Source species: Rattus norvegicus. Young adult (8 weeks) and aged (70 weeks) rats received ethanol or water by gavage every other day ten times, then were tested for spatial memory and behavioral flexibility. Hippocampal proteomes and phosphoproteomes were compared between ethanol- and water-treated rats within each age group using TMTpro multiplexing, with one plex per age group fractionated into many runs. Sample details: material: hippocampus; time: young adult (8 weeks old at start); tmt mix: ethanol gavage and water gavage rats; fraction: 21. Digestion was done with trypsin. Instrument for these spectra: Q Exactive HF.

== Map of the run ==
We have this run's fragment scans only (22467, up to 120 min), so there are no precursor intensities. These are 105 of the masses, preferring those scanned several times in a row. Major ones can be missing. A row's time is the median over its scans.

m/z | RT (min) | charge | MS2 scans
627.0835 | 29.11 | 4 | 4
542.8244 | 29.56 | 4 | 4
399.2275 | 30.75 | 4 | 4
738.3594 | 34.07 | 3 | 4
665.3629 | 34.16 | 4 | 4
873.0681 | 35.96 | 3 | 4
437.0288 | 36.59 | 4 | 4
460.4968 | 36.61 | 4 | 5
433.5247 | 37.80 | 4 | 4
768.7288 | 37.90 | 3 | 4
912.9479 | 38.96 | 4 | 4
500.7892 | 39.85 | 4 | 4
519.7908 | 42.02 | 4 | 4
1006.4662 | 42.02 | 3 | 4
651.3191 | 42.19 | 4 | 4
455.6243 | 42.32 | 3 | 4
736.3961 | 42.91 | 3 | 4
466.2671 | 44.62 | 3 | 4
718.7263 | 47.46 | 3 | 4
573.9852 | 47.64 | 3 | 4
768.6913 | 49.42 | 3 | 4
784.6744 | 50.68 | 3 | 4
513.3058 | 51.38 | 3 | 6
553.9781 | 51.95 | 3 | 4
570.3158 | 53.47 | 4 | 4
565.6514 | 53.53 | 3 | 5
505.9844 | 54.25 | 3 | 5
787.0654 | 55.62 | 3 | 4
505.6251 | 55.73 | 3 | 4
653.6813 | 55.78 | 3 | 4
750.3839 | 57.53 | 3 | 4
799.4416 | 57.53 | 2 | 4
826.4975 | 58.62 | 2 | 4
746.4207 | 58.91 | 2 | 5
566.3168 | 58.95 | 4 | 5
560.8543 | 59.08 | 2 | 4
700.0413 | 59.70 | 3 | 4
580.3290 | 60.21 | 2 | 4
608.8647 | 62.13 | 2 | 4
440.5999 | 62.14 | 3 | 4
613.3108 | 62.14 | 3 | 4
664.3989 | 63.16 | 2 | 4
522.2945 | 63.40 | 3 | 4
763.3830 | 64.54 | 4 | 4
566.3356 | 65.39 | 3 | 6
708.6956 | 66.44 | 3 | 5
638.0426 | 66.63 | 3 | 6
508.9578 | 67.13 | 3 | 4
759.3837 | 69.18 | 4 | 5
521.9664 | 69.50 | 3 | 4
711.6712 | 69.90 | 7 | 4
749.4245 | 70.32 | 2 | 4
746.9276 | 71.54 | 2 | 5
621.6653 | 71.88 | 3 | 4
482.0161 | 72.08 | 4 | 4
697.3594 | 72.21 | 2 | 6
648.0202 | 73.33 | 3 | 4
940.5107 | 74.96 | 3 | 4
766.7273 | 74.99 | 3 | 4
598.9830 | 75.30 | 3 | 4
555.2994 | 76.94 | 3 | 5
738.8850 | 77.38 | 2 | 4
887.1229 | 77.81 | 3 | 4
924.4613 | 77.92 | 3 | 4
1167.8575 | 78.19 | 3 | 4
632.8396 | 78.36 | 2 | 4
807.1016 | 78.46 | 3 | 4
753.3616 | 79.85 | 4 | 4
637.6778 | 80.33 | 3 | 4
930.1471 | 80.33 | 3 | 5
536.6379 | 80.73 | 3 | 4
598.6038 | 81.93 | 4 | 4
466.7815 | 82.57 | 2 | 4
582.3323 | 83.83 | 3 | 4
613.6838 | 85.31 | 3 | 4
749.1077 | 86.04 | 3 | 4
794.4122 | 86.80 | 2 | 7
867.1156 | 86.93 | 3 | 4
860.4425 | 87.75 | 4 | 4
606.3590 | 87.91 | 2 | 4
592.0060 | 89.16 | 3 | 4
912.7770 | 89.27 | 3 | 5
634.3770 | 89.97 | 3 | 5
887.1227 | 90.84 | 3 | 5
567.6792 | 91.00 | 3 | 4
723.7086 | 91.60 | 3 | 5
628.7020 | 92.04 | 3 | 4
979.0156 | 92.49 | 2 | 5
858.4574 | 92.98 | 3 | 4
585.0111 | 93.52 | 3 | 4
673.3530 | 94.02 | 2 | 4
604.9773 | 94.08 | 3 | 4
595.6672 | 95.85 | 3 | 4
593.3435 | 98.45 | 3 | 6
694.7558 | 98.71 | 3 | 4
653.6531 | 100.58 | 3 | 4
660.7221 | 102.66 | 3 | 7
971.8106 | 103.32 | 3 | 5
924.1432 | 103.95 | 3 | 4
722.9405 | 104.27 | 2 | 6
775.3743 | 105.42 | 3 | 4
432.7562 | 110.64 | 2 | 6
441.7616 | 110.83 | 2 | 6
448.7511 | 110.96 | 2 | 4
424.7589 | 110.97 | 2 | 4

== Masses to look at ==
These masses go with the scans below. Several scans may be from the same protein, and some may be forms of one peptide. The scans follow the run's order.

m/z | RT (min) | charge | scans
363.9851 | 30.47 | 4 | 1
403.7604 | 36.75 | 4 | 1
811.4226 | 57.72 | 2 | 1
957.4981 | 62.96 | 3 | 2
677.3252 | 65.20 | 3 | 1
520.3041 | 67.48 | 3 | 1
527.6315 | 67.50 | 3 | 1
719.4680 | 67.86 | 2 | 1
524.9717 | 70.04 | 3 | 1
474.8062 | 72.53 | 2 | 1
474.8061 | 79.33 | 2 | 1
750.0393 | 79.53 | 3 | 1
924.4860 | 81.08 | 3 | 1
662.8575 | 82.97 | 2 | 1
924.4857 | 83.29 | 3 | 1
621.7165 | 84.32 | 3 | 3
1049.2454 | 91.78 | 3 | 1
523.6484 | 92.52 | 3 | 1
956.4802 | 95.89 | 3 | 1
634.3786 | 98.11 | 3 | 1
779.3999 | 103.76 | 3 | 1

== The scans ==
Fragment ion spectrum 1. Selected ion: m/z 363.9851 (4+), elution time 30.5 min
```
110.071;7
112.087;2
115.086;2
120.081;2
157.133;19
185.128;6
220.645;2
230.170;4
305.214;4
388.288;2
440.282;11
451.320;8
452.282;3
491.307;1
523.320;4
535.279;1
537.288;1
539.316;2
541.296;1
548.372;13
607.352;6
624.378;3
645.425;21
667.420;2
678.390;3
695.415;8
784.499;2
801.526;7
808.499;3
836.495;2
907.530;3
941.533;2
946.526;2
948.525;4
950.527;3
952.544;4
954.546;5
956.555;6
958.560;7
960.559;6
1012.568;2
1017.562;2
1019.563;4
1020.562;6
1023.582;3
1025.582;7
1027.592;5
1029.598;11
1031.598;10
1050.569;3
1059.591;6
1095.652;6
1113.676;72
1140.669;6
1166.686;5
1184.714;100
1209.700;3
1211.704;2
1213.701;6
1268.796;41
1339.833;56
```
Identified fragments: {"645.43": "y3", "548.37": "y2", "451.32": "y1", "801.53": "y4", "305.21": "whole tag", "808.50": "b4", "784.50": "y4-NH3", "112.09": "imm(R-NH3)"}
Top candidate: (+304.21)-LAYRPPK(+304.21) [0.90]
From: Cytochrome c-1 (Cyc1, D3ZFQ8)

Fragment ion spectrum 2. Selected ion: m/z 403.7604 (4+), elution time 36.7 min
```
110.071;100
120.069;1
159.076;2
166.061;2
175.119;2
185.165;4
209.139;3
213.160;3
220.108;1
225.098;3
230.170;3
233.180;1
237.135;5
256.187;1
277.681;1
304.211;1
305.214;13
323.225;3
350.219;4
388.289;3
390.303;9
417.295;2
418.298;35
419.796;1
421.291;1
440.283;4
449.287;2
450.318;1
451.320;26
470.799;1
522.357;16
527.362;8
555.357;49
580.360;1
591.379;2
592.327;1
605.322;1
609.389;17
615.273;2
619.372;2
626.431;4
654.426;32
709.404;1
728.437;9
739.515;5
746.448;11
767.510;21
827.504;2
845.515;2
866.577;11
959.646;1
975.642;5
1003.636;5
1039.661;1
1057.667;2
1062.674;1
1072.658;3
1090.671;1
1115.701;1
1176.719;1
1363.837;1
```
Identified fragments: {"110.07": "imm(H)", "555.36": "b2", "418.30": "b1", "654.43": "b3", "451.32": "y1", "767.51": "b4", "609.39": "y3", "522.36": "y2", "305.21": "whole tag", "746.45": "y4", "866.58": "b5", "728.44": "y4-H2O", "390.30": "a1", "527.36": "a2", "975.64": "a6", "237.14": "internal HV", "739.52": "a4", "1003.64": "b6", "185.17": "internal VI-CO", "626.43": "a3", "350.22": "internal HVI", "209.14": "internal HV-CO", "225.10": "internal HS", "1072.66": "b7-H2O", "213.16": "internal VI", "845.52": "y5", "1057.67": "y7", "591.38": "y3-H2O", "827.50": "y5-H2O", "159.08": "internal SA", "449.29": "internal HVIV", "1062.67": "a7", "1090.67": "b7", "1176.72": "y8-H2O", "1039.66": "y7-H2O", "470.80": "y6-H2O++"}
Top candidate: (+304.21)-LHVIVHSAK(+304.21) [0.99]
From: Active breakpoint cluster region-related protein (Abr, A0A0G2JTR4)

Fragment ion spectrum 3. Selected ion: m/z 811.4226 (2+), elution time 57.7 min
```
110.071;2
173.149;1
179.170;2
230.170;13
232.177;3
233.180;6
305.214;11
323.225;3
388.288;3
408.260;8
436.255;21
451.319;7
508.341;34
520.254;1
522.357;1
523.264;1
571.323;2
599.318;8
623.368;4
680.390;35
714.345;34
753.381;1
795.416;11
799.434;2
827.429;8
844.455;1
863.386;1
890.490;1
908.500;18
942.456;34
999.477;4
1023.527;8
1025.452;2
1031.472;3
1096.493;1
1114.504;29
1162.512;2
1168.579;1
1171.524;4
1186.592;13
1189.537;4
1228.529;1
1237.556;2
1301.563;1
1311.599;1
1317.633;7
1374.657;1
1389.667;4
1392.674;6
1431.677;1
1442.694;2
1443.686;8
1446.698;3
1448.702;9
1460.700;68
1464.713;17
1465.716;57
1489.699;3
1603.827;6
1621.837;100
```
Identified fragments: {"1621.84": "precursor", "680.39": "y4", "508.34": "y2", "942.46": "b5", "714.35": "b3", "1114.50": "b7", "436.26": "b1", "908.50": "y6", "1186.59": "y8", "795.42": "y5", "305.21": "whole tag", "599.32": "b2", "1023.53": "y7", "408.26": "a1", "827.43": "b4", "451.32": "y1", "1171.52": "b8", "623.37": "y3", "999.48": "b6", "571.32": "a2", "799.43": "a4", "1096.49": "b7-H2O", "1168.58": "y8-H2O", "890.49": "y6-H2O"}
Top candidate: (+304.21)-MYDLDGDGK(+304.21) [0.99]
From: Visinin-like protein 1 (Vsnl1, P62762)

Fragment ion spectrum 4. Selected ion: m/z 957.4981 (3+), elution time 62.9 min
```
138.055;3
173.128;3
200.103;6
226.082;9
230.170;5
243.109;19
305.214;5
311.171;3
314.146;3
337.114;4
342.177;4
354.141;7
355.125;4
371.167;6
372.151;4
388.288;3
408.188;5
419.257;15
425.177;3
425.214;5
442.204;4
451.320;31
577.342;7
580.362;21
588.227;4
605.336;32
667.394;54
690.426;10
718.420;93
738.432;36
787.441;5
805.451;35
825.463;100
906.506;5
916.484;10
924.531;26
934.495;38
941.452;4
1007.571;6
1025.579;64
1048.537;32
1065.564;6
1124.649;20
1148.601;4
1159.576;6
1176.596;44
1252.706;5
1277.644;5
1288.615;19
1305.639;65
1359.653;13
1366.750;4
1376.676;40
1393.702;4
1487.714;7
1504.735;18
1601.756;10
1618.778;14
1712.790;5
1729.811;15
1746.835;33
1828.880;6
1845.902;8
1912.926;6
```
Identified fragments: {"825.46": "y5", "718.42": "b3", "1305.64": "b8", "1025.58": "y7", "667.39": "y3", "1176.60": "b7", "1376.68": "b9", "934.50": "b5", "738.43": "y4", "805.45": "b4", "1746.84": "b12", "1048.54": "b6", "605.34": "b2", "451.32": "y1", "924.53": "y6", "580.36": "y2", "1124.65": "y8", "1288.62": "b8-NH3", "243.11": "internal NQ", "1504.74": "b10", "419.26": "b1", "1729.81": "b12-NH3", "1618.78": "b11", "1359.65": "b9-NH3", "916.48": "b5-H2O", "690.43": "a3", "1601.76": "b11-NH3", "1845.90": "b13", "354.14": "internal ENQ-H2O", "577.34": "a2", "1487.71": "b10-NH3", "1159.58": "b7-NH3", "1828.88": "b13-NH3", "1007.57": "y7-H2O", "200.10": "internal AQ", "371.17": "internal QNQ", "787.44": "b4-H2O", "305.21": "whole tag", "1277.64": "a8", "1252.71": "y9", "906.51": "a5", "1366.75": "y10", "372.15": "internal ENQ", "1148.60": "a7", "342.18": "internal NQV", "442.20": "internal AQNQ", "314.15": "internal AQN"}
Top candidate: (+304.21)-NWISENQEAQNQVTVSASEK(+304.21) [0.99]
From: PEX5-related protein (Pex5l, Q925N3)

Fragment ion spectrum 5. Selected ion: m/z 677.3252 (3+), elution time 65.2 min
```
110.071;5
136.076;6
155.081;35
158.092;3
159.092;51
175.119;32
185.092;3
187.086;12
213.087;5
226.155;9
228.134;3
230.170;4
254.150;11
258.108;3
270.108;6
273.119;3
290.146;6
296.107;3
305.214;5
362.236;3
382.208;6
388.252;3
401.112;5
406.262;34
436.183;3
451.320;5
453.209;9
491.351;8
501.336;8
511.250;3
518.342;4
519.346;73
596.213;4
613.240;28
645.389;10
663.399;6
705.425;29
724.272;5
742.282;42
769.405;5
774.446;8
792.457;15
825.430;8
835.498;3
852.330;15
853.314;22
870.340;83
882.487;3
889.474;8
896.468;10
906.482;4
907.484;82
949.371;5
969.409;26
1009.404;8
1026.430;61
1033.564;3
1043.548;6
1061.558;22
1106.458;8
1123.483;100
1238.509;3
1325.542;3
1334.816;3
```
Identified fragments: {"1123.48": "y9", "870.34": "y6", "907.48": "b5", "519.35": "b2", "1026.43": "y8", "159.09": "imm(W)", "742.28": "y5", "155.08": "internal PG", "406.26": "b1", "175.12": "y1", "705.43": "b3", "613.24": "y4", "969.41": "y7", "853.31": "y6-NH3", "1061.56": "b7", "792.46": "b4", "852.33": "y6-H2O", "254.15": "internal PGV", "453.21": "y3", "1106.46": "y9-NH3", "774.45": "b4-H2O", "501.34": "b2-H2O", "491.35": "a2", "1009.40": "y8-NH3", "889.47": "b5-H2O", "382.21": "internal PGVQ", "270.11": "internal DPG", "136.08": "imm(Y)", "1043.55": "b7-H2O", "290.15": "y2", "305.21": "whole tag", "724.27": "y5-H2O", "213.09": "internal DP", "596.21": "y4-NH3", "1325.54": "y11", "273.12": "y2-NH3", "258.11": "internal QE", "158.09": "y1-NH3", "1238.51": "y10", "185.09": "internal DP-CO", "1033.56": "a7", "436.18": "y3-NH3", "228.13": "internal VQ", "511.25": "internal PGVQE"}
Top candidate: (+304.21)-TLWSDPGVQEC(+57.02)YDR [0.99]
From: Guanine nucleotide-binding protein subunit alpha-11 (Gna11, Q9JID2)

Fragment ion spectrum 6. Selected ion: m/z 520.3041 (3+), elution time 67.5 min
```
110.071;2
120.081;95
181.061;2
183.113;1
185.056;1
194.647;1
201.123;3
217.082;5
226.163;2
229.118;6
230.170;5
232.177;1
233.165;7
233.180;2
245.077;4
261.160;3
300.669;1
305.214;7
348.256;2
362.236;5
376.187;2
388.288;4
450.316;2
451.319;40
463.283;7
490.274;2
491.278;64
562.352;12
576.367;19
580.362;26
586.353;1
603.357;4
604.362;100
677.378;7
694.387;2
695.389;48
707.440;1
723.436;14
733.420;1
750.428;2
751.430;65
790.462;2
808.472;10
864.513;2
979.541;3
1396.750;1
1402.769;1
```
Identified fragments: {"604.36": "b3", "120.08": "imm(F)", "751.43": "b4", "491.28": "b2", "695.39": "y3", "451.32": "y1", "580.36": "y2", "576.37": "a3", "723.44": "a4", "562.35": "y2-H2O", "808.47": "y4", "463.28": "a2", "233.17": "internal IF-CO", "677.38": "y3-H2O", "305.21": "whole tag", "229.12": "internal LD", "217.08": "internal DE-CO", "362.24": "b1", "245.08": "internal DE", "201.12": "internal LD-CO", "261.16": "internal IF", "979.54": "b6", "376.19": "internal FLD", "864.51": "b5", "790.46": "y4-H2O", "226.16": "y1++", "586.35": "b3-H2O", "733.42": "b4-H2O"}
Top candidate: (+304.21)-GEIFLDEK(+304.21) [0.99]
From: Peroxiredoxin-like 2A (Prxl2a, Q6AXX6)

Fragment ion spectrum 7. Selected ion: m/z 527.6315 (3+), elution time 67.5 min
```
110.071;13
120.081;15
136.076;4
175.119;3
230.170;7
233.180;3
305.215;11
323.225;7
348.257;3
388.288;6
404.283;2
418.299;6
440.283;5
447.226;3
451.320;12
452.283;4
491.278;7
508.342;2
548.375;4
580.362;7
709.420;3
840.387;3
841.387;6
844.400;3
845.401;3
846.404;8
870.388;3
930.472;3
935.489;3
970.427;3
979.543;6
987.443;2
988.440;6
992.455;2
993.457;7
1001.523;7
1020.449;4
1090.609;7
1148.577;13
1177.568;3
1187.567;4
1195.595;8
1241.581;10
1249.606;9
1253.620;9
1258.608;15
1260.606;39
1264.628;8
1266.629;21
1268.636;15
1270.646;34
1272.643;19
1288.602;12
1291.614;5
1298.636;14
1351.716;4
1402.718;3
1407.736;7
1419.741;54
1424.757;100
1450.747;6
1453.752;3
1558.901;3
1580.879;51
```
Identified fragments: no assignments
Top candidate: no confident match

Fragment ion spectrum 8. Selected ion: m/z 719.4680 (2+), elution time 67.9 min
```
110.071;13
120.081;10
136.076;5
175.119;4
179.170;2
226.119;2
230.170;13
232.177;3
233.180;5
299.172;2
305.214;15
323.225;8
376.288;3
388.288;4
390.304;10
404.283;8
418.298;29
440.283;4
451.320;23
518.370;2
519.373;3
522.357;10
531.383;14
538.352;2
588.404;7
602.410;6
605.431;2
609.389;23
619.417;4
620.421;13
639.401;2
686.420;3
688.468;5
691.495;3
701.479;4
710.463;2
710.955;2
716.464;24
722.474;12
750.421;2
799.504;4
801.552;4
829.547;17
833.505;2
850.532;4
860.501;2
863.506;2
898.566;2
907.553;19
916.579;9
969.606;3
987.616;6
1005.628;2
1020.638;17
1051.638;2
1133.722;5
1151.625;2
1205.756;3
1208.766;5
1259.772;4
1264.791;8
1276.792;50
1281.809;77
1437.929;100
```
Identified fragments: {"1437.93": "precursor", "418.30": "b1", "716.46": "b4", "451.32": "y1", "609.39": "y3", "907.55": "y6", "1020.64": "y7", "829.55": "b5", "305.21": "whole tag", "531.38": "b2", "722.47": "y4", "522.36": "y2", "390.30": "a1", "916.58": "b6", "588.40": "b3", "987.62": "b7", "688.47": "a4", "850.53": "y5", "801.55": "a5", "969.61": "b7-H2O", "710.96": "precursor-NH3++", "898.57": "b6-H2O", "299.17": "internal LGQ", "833.51": "y5-NH3", "710.46": "precursor-H2O++"}
Top candidate: (+304.21)-LLGQISAK(+304.21) [0.99]
From: VIP peptides (Vip, P01283)

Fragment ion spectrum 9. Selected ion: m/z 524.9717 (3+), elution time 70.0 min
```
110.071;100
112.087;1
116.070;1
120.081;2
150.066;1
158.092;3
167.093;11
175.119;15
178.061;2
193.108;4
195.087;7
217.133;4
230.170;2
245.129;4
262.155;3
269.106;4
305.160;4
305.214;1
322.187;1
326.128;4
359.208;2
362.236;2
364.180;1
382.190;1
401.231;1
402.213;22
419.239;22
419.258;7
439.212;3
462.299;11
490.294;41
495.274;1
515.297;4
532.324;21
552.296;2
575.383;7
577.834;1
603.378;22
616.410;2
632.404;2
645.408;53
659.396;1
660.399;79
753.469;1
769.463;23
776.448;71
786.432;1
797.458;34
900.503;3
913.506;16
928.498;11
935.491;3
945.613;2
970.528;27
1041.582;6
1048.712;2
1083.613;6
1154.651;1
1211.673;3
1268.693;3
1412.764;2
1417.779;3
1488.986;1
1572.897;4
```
Identified fragments: {"110.07": "imm(H)", "660.40": "b5", "776.45": "y6", "645.41": "y5", "490.29": "b3", "797.46": "b6", "970.53": "y8", "769.46": "a6", "402.21": "y3-NH3", "419.24": "y3", "603.38": "b4", "532.32": "y4", "913.51": "y7", "175.12": "y1", "928.50": "b7", "462.30": "a3", "167.09": "internal GH-CO", "195.09": "internal GH", "575.38": "a4", "419.26": "b2", "1041.58": "b8", "1083.61": "y9", "1572.90": "precursor", "245.13": "internal PF", "269.11": "internal HM", "326.13": "internal GHM", "217.13": "internal PF-CO", "515.30": "y4-NH3", "305.16": "y2-NH3", "1211.67": "y11", "900.50": "a7", "439.21": "internal IGHM", "158.09": "y1-NH3", "362.24": "b1", "632.40": "a5", "120.08": "imm(F)", "322.19": "y2", "495.27": "internal HMLL", "112.09": "imm(R-NH3)", "305.21": "whole tag", "382.19": "internal HML", "401.23": "y3-H2O", "577.83": "b9++"}
Top candidate: (+304.21)-GGAIGHMLLPFR [0.99]
From: Short chain dehydrogenase/reductase family 39U, member 1 (Sdr39u1, A0A8I6AMY4)

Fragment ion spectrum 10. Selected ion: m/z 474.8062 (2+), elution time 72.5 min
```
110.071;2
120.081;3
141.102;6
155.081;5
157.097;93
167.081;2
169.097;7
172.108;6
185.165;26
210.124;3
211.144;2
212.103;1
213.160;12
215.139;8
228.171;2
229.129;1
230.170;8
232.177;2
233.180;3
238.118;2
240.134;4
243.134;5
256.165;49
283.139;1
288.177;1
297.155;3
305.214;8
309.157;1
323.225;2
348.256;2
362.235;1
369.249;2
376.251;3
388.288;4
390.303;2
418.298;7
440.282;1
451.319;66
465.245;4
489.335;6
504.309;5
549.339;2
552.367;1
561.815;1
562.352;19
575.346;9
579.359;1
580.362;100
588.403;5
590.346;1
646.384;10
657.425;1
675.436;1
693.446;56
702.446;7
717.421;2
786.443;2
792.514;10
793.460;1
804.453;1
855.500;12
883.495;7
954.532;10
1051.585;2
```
Identified fragments: no assignments
Top candidate: no reliable match

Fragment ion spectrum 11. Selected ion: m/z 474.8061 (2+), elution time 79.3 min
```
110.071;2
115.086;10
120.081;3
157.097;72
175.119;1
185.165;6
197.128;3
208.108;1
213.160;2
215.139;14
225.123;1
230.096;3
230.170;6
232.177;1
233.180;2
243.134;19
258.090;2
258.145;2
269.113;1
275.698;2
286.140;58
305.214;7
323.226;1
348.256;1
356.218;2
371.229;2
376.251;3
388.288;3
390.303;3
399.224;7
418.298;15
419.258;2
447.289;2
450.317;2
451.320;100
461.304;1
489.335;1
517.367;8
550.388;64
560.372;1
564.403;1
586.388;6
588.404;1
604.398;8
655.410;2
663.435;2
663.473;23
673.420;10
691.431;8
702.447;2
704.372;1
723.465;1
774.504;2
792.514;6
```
Identified fragments: no assignments
Top candidate: no peptide assigned

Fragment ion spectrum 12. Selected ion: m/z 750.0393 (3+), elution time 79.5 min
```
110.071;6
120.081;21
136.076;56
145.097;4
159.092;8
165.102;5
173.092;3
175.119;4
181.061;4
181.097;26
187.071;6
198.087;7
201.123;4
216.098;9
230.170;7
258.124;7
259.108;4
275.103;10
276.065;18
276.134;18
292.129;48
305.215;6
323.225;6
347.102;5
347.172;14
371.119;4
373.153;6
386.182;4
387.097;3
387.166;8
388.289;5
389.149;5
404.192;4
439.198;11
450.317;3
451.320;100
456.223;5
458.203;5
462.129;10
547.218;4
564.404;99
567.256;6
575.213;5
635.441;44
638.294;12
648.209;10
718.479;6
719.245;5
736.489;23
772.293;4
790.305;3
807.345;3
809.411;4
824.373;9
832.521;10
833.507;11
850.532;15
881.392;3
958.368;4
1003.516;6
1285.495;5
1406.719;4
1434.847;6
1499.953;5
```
Identified fragments: no assignments
Top candidate: no peptide assigned

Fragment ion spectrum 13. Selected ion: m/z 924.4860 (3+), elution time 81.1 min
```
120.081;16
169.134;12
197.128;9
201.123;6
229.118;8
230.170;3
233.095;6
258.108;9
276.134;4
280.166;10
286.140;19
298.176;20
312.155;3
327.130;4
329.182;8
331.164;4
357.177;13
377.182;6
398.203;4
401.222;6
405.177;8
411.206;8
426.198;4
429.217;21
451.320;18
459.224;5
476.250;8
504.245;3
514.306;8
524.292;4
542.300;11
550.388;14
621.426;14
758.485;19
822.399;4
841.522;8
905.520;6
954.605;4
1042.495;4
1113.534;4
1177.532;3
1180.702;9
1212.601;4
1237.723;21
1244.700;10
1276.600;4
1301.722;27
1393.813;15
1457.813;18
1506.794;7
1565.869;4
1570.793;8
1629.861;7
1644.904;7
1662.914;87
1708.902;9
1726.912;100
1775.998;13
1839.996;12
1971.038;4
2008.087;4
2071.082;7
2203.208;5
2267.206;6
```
Identified fragments: {"1726.91": "y14", "1662.91": "y14-CH4SO", "1301.72": "y9", "1237.72": "y9-CH4SO", "429.22": "internal PVTM", "298.18": "internal PVT", "758.49": "y4", "286.14": "b3", "1457.81": "y11", "451.32": "y1", "120.08": "imm(F)", "1393.81": "y11-CH4SO", "621.43": "y3", "550.39": "y2", "357.18": "b4", "1776.00": "y15-CH4SO", "1840.00": "y15", "169.13": "internal PV-CO", "542.30": "internal PVTML", "1244.70": "y8", "280.17": "internal PVT-H2O", "197.13": "internal PV", "258.11": "internal EGA", "1708.90": "y14-H2O", "1180.70": "y8-CH4SO", "476.25": "a5", "329.18": "a4", "841.52": "y5-CH4SO", "229.12": "b2", "405.18": "internal EGAF", "1629.86": "y13", "905.52": "y5", "233.10": "internal TM", "201.12": "a2", "276.13": "internal GAF", "954.61": "y6-CH4SO", "1971.04": "y16", "2008.09": "y17-CH4SO", "426.20": "internal PGDGV", "327.13": "internal PGDG", "1565.87": "y13-CH4SO", "504.25": "b5"}
Top candidate: VEGAFPVTMLPGDGVGPELM(+15.99)HAVK(+304.21) [0.99]
From: Isocitrate dehydrogenase [NAD] subunit beta, mitochondrial (Idh3B, Q68FX0)

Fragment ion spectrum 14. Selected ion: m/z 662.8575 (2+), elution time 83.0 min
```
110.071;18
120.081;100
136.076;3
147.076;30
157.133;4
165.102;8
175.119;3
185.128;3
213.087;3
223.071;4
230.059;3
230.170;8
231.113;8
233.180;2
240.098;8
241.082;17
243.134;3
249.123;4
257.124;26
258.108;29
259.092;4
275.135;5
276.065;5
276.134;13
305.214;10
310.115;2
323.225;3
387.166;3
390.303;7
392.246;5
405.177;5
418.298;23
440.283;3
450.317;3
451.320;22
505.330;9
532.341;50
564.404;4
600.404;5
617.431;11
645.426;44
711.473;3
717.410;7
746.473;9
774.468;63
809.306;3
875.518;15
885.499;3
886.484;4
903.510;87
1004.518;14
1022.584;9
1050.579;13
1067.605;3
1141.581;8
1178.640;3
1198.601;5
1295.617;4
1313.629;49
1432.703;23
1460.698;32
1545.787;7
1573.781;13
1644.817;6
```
Identified fragments: {"120.08": "imm(F)", "903.51": "b5", "774.47": "b4", "532.34": "b2", "645.43": "b3", "147.08": "y1", "258.11": "y2-NH3", "257.12": "y2-H2O", "418.30": "b1", "241.08": "internal EE-H2O", "875.52": "a5", "276.13": "internal FQ", "1050.58": "b6", "617.43": "a3", "305.21": "whole tag", "1022.58": "a6", "746.47": "a4", "390.30": "a1", "275.14": "y2", "405.18": "y3-NH3", "259.09": "internal EE", "886.48": "b5-NH3", "243.13": "internal LE", "1178.64": "b7", "885.50": "b5-H2O"}
Top candidate: (+304.21)-LNLEEFQQ [0.99]
From: Visinin-like protein 1 (Vsnl1, P62762) (or a close relative)

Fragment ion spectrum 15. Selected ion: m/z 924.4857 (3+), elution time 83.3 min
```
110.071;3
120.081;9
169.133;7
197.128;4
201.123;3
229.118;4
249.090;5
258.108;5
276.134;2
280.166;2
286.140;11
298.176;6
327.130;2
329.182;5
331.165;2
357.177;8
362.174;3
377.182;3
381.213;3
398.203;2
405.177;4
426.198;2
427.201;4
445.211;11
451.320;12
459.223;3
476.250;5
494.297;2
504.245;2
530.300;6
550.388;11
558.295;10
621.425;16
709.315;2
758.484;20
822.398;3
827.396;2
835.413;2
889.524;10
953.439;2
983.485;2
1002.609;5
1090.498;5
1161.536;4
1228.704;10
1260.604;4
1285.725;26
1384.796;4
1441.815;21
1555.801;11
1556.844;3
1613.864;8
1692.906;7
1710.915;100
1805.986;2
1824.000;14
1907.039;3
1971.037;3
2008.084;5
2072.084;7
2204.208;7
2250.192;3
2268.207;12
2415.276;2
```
The same precursor as scan 13, but 2 min later. A modification may sit on another residue here, which would move the fragments between the two sites. The peaks in common include that scan's b3, b4, b5, y1, y2, y3, y4 and y16.
Identified fragments: {"1710.92": "y14", "1285.73": "y9", "1441.82": "y11", "758.48": "y4", "621.43": "y3", "1824.00": "y15", "451.32": "y1", "2268.21": "y19", "550.39": "y2", "445.21": "internal PVTM(+15.99)", "286.14": "b3", "1228.70": "y8", "889.52": "y5", "558.30": "internal PVTM(+15.99)L", "120.08": "imm(F)", "357.18": "b4", "1613.86": "y13", "169.13": "internal PV-CO", "1692.91": "y14-H2O", "2204.21": "y19-CH4SO", "2072.08": "y17", "298.18": "internal PVT", "249.09": "internal TM(+15.99)", "2008.08": "y17-CH4SO", "329.18": "a4", "476.25": "a5", "258.11": "internal EGA", "1002.61": "y6", "229.12": "b2", "405.18": "internal EGAF", "197.13": "internal PV", "1384.80": "y10", "2250.19": "y19-H2O", "110.07": "imm(H)", "362.17": "internal TM(+15.99)L", "1556.84": "y12", "1971.04": "y16", "459.22": "internal TM(+15.99)LP", "201.12": "a2", "1907.04": "y16-CH4SO", "280.17": "internal PVT-H2O", "276.13": "internal GAF", "327.13": "internal PGDG", "504.25": "b5", "426.20": "internal PGDGV", "1805.99": "y15-H2O", "2415.28": "y20"}
Top candidate: VEGAFPVTM(+15.99)LPGDGVGPELMHAVK(+304.21) [0.95]
From: Isocitrate dehydrogenase [NAD] subunit beta, mitochondrial (Idh3B, Q68FX0)

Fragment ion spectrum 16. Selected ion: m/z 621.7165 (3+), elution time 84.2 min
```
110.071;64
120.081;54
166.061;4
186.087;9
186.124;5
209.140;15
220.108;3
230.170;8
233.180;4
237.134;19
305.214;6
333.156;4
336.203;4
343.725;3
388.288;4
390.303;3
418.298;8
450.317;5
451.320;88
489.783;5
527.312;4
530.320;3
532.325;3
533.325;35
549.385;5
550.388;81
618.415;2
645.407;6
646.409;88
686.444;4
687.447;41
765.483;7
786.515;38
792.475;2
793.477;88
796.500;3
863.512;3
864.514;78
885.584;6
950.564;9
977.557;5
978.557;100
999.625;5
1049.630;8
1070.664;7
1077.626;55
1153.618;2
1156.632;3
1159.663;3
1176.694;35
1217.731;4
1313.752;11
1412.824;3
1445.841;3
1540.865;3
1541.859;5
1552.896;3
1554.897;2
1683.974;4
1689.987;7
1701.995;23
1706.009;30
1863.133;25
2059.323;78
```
Identified fragments: {"978.56": "b6", "793.48": "b4", "646.41": "b3", "451.32": "y1", "550.39": "y2", "864.51": "b5", "110.07": "imm(H)", "1077.63": "b7", "120.08": "imm(F)", "687.45": "y3", "786.52": "y4", "533.33": "b2", "1176.69": "b8", "1863.13": "precursor", "237.13": "internal VH", "209.14": "internal VH-CO", "1313.75": "b9", "186.09": "internal AN", "950.56": "a6", "1049.63": "a7", "418.30": "b1", "765.48": "a4", "1070.66": "y7", "885.58": "y5", "305.21": "whole tag", "999.63": "y6", "333.16": "internal FAN", "336.20": "internal VVH", "1217.73": "y8", "1412.82": "b10", "1159.66": "b8-NH3", "1445.84": "y10", "390.30": "a1", "618.42": "a3"}
Top candidate: (+304.21)-LDLFANVVHVK(+304.21) [0.99]
From: Isocitrate dehydrogenase [NAD] subunit beta, mitochondrial (Idh3B, Q68FX0)

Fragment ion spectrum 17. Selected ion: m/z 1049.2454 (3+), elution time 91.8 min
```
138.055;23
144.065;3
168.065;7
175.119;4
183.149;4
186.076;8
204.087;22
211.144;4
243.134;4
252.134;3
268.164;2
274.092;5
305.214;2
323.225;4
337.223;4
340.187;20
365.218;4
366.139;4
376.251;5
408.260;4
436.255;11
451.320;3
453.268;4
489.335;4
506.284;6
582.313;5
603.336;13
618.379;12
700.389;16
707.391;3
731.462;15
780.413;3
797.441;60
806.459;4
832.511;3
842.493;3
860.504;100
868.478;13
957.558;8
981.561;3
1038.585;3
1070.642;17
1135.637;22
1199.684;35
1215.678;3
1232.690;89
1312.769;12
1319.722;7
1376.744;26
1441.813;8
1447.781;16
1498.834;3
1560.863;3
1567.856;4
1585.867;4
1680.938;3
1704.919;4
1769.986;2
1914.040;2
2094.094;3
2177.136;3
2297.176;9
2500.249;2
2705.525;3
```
Identified fragments: {"860.50": "b5", "1232.69": "y12", "797.44": "y7", "1199.68": "b8", "1376.74": "y14", "1135.64": "y11", "340.19": "internal LEP", "1070.64": "b7", "1447.78": "y15", "700.39": "y6", "731.46": "b4", "868.48": "y8", "603.34": "y5", "1312.77": "b9", "618.38": "b3", "436.26": "internal PPGLA", "1441.81": "b10", "957.56": "b6", "1319.72": "y13", "506.28": "y4", "582.31": "internal PLELE", "376.25": "b1", "1567.86": "b12-H2O", "1585.87": "b12", "1704.92": "y18", "365.22": "internal PPGL", "453.27": "internal LEPL", "211.14": "internal PL", "175.12": "y1", "489.34": "b2", "243.13": "internal LE", "183.15": "internal PL-CO", "780.41": "y7-NH3", "1560.86": "y16", "832.51": "a5", "1498.83": "b11", "842.49": "b5-H2O", "1680.94": "b13-H2O", "981.56": "y9", "1038.59": "y10", "252.13": "internal PPG", "1769.99": "b14", "305.21": "whole tag", "1914.04": "b16", "268.16": "internal PGL"}
Top candidate: (+304.21)-ALELEPLELEGSLAGSPPGLAPPPPPHR [0.99]
From: Proline-rich protein 7 (Prr7, P0C6T3)

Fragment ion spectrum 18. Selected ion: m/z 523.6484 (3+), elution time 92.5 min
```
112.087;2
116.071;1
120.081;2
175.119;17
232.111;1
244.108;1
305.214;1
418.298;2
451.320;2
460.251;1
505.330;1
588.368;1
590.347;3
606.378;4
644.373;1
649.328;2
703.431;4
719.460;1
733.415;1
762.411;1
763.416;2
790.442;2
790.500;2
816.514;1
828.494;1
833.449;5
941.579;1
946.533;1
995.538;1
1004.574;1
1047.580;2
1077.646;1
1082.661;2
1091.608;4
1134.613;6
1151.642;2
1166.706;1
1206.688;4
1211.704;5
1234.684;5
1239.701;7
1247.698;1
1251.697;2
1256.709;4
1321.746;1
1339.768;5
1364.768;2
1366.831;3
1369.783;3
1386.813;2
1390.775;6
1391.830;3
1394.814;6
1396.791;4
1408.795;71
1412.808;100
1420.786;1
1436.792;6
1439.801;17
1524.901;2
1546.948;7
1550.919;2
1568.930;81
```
Identified fragments: no assignments
Top candidate: unassigned

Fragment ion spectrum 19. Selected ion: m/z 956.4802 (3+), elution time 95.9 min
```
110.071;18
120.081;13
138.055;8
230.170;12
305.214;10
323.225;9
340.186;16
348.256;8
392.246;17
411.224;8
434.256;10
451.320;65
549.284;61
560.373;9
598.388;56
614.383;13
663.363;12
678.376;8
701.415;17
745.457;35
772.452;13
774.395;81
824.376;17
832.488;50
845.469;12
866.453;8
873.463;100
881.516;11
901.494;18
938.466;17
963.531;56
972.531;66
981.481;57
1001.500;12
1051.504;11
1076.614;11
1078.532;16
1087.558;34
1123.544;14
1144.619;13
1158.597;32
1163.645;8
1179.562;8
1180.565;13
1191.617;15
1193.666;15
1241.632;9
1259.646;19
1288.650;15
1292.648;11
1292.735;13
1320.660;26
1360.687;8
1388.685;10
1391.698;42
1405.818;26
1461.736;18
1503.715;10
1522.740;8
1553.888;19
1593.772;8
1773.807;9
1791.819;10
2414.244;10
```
Identified fragments: {"873.46": "b5", "774.40": "b4", "972.53": "b6", "451.32": "y1", "549.28": "b2", "598.39": "y2", "963.53": "y5", "832.49": "y4", "745.46": "y3", "1087.56": "b7", "1158.60": "b8", "1259.65": "b9", "1461.74": "y10-H2O", "120.08": "imm(F)", "845.47": "a5", "1076.61": "y6", "434.26": "b1", "305.21": "whole tag", "1791.82": "b14", "1503.72": "b11", "1388.69": "b10", "1773.81": "b14-H2O", "1241.63": "b9-H2O", "1360.69": "a10", "1163.65": "y7"}
Top candidate: (+304.21)-EDPQVVDATEN(+0.98)SNSIMSFFK(+304.21) [0.85]; or (+304.21)-EDPQVVDATENSN(+0.98)SIMSFFK(+304.21) [0.10]
From: Breast carcinoma-amplified sequence 1 homolog (Bcas1, Q3ZB98)

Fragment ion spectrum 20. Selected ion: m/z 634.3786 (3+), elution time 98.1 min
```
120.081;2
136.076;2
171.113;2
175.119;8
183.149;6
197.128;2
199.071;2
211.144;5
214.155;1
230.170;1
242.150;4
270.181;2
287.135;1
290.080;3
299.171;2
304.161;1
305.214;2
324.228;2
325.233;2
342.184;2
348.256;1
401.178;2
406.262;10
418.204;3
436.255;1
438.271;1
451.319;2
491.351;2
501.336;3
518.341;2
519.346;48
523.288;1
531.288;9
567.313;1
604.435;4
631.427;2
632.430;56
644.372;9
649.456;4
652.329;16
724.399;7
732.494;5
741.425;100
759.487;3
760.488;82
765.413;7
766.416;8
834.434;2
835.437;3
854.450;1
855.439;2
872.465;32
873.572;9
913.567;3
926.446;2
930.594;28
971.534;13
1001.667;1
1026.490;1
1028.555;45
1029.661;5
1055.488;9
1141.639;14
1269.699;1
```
Identified fragments: {"741.43": "y6", "760.49": "b4", "632.43": "b3", "519.35": "b2", "1028.56": "y9", "872.47": "y7", "930.59": "b6", "1141.64": "y10", "971.53": "y8", "406.26": "b1", "873.57": "b5", "531.29": "y4", "644.37": "y5", "175.12": "y1", "724.40": "y6-NH3", "183.15": "internal PL-CO", "732.49": "a4", "211.14": "internal PL", "1029.66": "b7", "242.15": "internal LQ", "604.44": "a3", "418.20": "y3", "501.34": "b2-H2O", "913.57": "b6-NH3", "491.35": "a2", "171.11": "internal IG", "401.18": "y3-NH3", "855.44": "y7-NH3", "324.23": "internal PLL", "270.18": "internal IGV", "299.17": "internal QIG", "342.18": "internal MPL", "305.21": "whole tag", "214.16": "internal LQ-CO", "438.27": "internal PLLN", "567.31": "internal PLLNE", "287.14": "y2-NH3", "304.16": "y2", "1269.70": "y11", "1001.67": "a7", "854.45": "y7-H2O"}
Top candidate: (+304.21)-TLLQIGVMPLLNER [0.99]
From: Phospholipid transfer protein (Pltp, E9PSP1)

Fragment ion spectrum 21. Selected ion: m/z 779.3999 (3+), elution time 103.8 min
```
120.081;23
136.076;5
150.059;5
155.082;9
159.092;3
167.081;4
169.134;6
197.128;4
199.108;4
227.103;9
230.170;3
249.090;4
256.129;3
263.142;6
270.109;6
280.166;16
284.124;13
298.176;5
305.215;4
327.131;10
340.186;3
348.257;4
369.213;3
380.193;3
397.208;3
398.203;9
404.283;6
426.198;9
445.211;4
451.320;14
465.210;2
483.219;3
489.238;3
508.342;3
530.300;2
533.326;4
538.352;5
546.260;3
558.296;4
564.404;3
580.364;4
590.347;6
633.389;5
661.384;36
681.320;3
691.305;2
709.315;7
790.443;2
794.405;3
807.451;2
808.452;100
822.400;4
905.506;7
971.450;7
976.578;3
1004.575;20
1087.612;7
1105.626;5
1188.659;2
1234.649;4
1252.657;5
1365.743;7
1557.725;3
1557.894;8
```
Identified fragments: {"808.45": "b5", "661.38": "b4", "120.08": "imm(F)", "1004.58": "b7", "280.17": "internal PVT-H2O", "284.12": "internal GPE", "327.13": "internal PGDG", "227.10": "internal PE", "426.20": "internal PGDGV", "155.08": "internal PG", "971.45": "y10", "1365.74": "b10", "905.51": "b6", "1087.61": "b8-H2O", "169.13": "internal PV-CO", "590.35": "b3", "404.28": "b1", "263.14": "y2", "270.11": "internal PGD", "1105.63": "b8", "150.06": "y1", "298.18": "internal PVT", "633.39": "a4", "1252.66": "b9", "249.09": "internal TM(+15.99)", "197.13": "internal PV", "533.33": "b2", "1234.65": "b9-H2O", "445.21": "internal PVTM(+15.99)", "199.11": "internal PE-CO", "558.30": "internal PVTM(+15.99)L", "305.22": "whole tag", "340.19": "internal PEL", "546.26": "y5", "489.24": "y4", "397.21": "internal GPEL", "976.58": "a7", "483.22": "internal PGDGVG", "1188.66": "b9-CH4SO", "790.44": "b5-H2O"}
Top candidate: (+304.21)-VEGAFPVTM(+15.99)LPGDGVGPELM [0.99]
From: Isocitrate dehydrogenase [NAD] subunit beta, mitochondrial (Idh3B, Q68FX0)

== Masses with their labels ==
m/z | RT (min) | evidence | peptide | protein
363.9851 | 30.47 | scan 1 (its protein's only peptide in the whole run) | (+304.21)-LAYRPPK(+304.21) | Cyc1 (rests on one peptide)
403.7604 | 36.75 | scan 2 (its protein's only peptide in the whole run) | (+304.21)-LHVIVHSAK(+304.21) | Abr (rests on one peptide)
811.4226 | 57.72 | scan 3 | (+304.21)-MYDLDGDGK(+304.21) | Vsnl1
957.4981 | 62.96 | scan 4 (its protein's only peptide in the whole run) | (+304.21)-NWISENQEAQNQVTVSASEK(+304.21) | Pex5l (rests on one peptide)
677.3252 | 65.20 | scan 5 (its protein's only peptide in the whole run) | (+304.21)-TLWSDPGVQEC(+57.02)YDR | Gna11 (rests on one peptide)
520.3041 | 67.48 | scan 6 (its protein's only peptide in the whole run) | (+304.21)-GEIFLDEK(+304.21) | Prxl2a (rests on one peptide)
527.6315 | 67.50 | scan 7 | unassigned | -
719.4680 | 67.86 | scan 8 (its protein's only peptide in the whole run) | (+304.21)-LLGQISAK(+304.21) | Vip (rests on one peptide)
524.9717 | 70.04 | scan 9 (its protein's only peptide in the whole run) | (+304.21)-GGAIGHMLLPFR | Sdr39u1 (rests on one peptide)
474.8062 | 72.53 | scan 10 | unassigned | -
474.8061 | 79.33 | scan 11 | unassigned | -
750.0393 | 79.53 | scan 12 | unassigned | -
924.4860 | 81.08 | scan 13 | VEGAFPVTMLPGDGVGPELM(+15.99)HAVK(+304.21) | Idh3B
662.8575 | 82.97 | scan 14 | (+304.21)-LNLEEFQQ | Vsnl1 (or a close relative)
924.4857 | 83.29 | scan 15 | VEGAFPVTM(+15.99)LPGDGVGPELMHAVK(+304.21) | Idh3B
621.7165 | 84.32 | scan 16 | (+304.21)-LDLFANVVHVK(+304.21) | Idh3B
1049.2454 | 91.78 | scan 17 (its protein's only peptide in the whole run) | (+304.21)-ALELEPLELEGSLAGSPPGLAPPPPPHR | Prr7 (rests on one peptide)
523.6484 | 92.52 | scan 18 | unassigned | -
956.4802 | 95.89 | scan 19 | (+304.21)-EDPQVVDATEN(+0.98)SNSIMSFFK(+304.21) (site uncertain) | Bcas1
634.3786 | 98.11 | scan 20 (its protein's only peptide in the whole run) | (+304.21)-TLLQIGVMPLLNER | Pltp (rests on one peptide)
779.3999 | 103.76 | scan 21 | (+304.21)-VEGAFPVTM(+15.99)LPGDGVGPELM | Idh3B

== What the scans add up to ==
- Scans 3 and 14: 2 peptides of Visinin-like protein 1 (Vsnl1, P62762). These scans cover residues 43-50 and 107-115 of its 191 residues. 1 of the peptides could also come from a close relative.
- Scans 13, 15, 16 and 21: 3 peptides of Isocitrate dehydrogenase [NAD] subunit beta, mitochondrial (Idh3B, Q68FX0). These scans cover residues 45-68 and 136-146 of its 385 residues.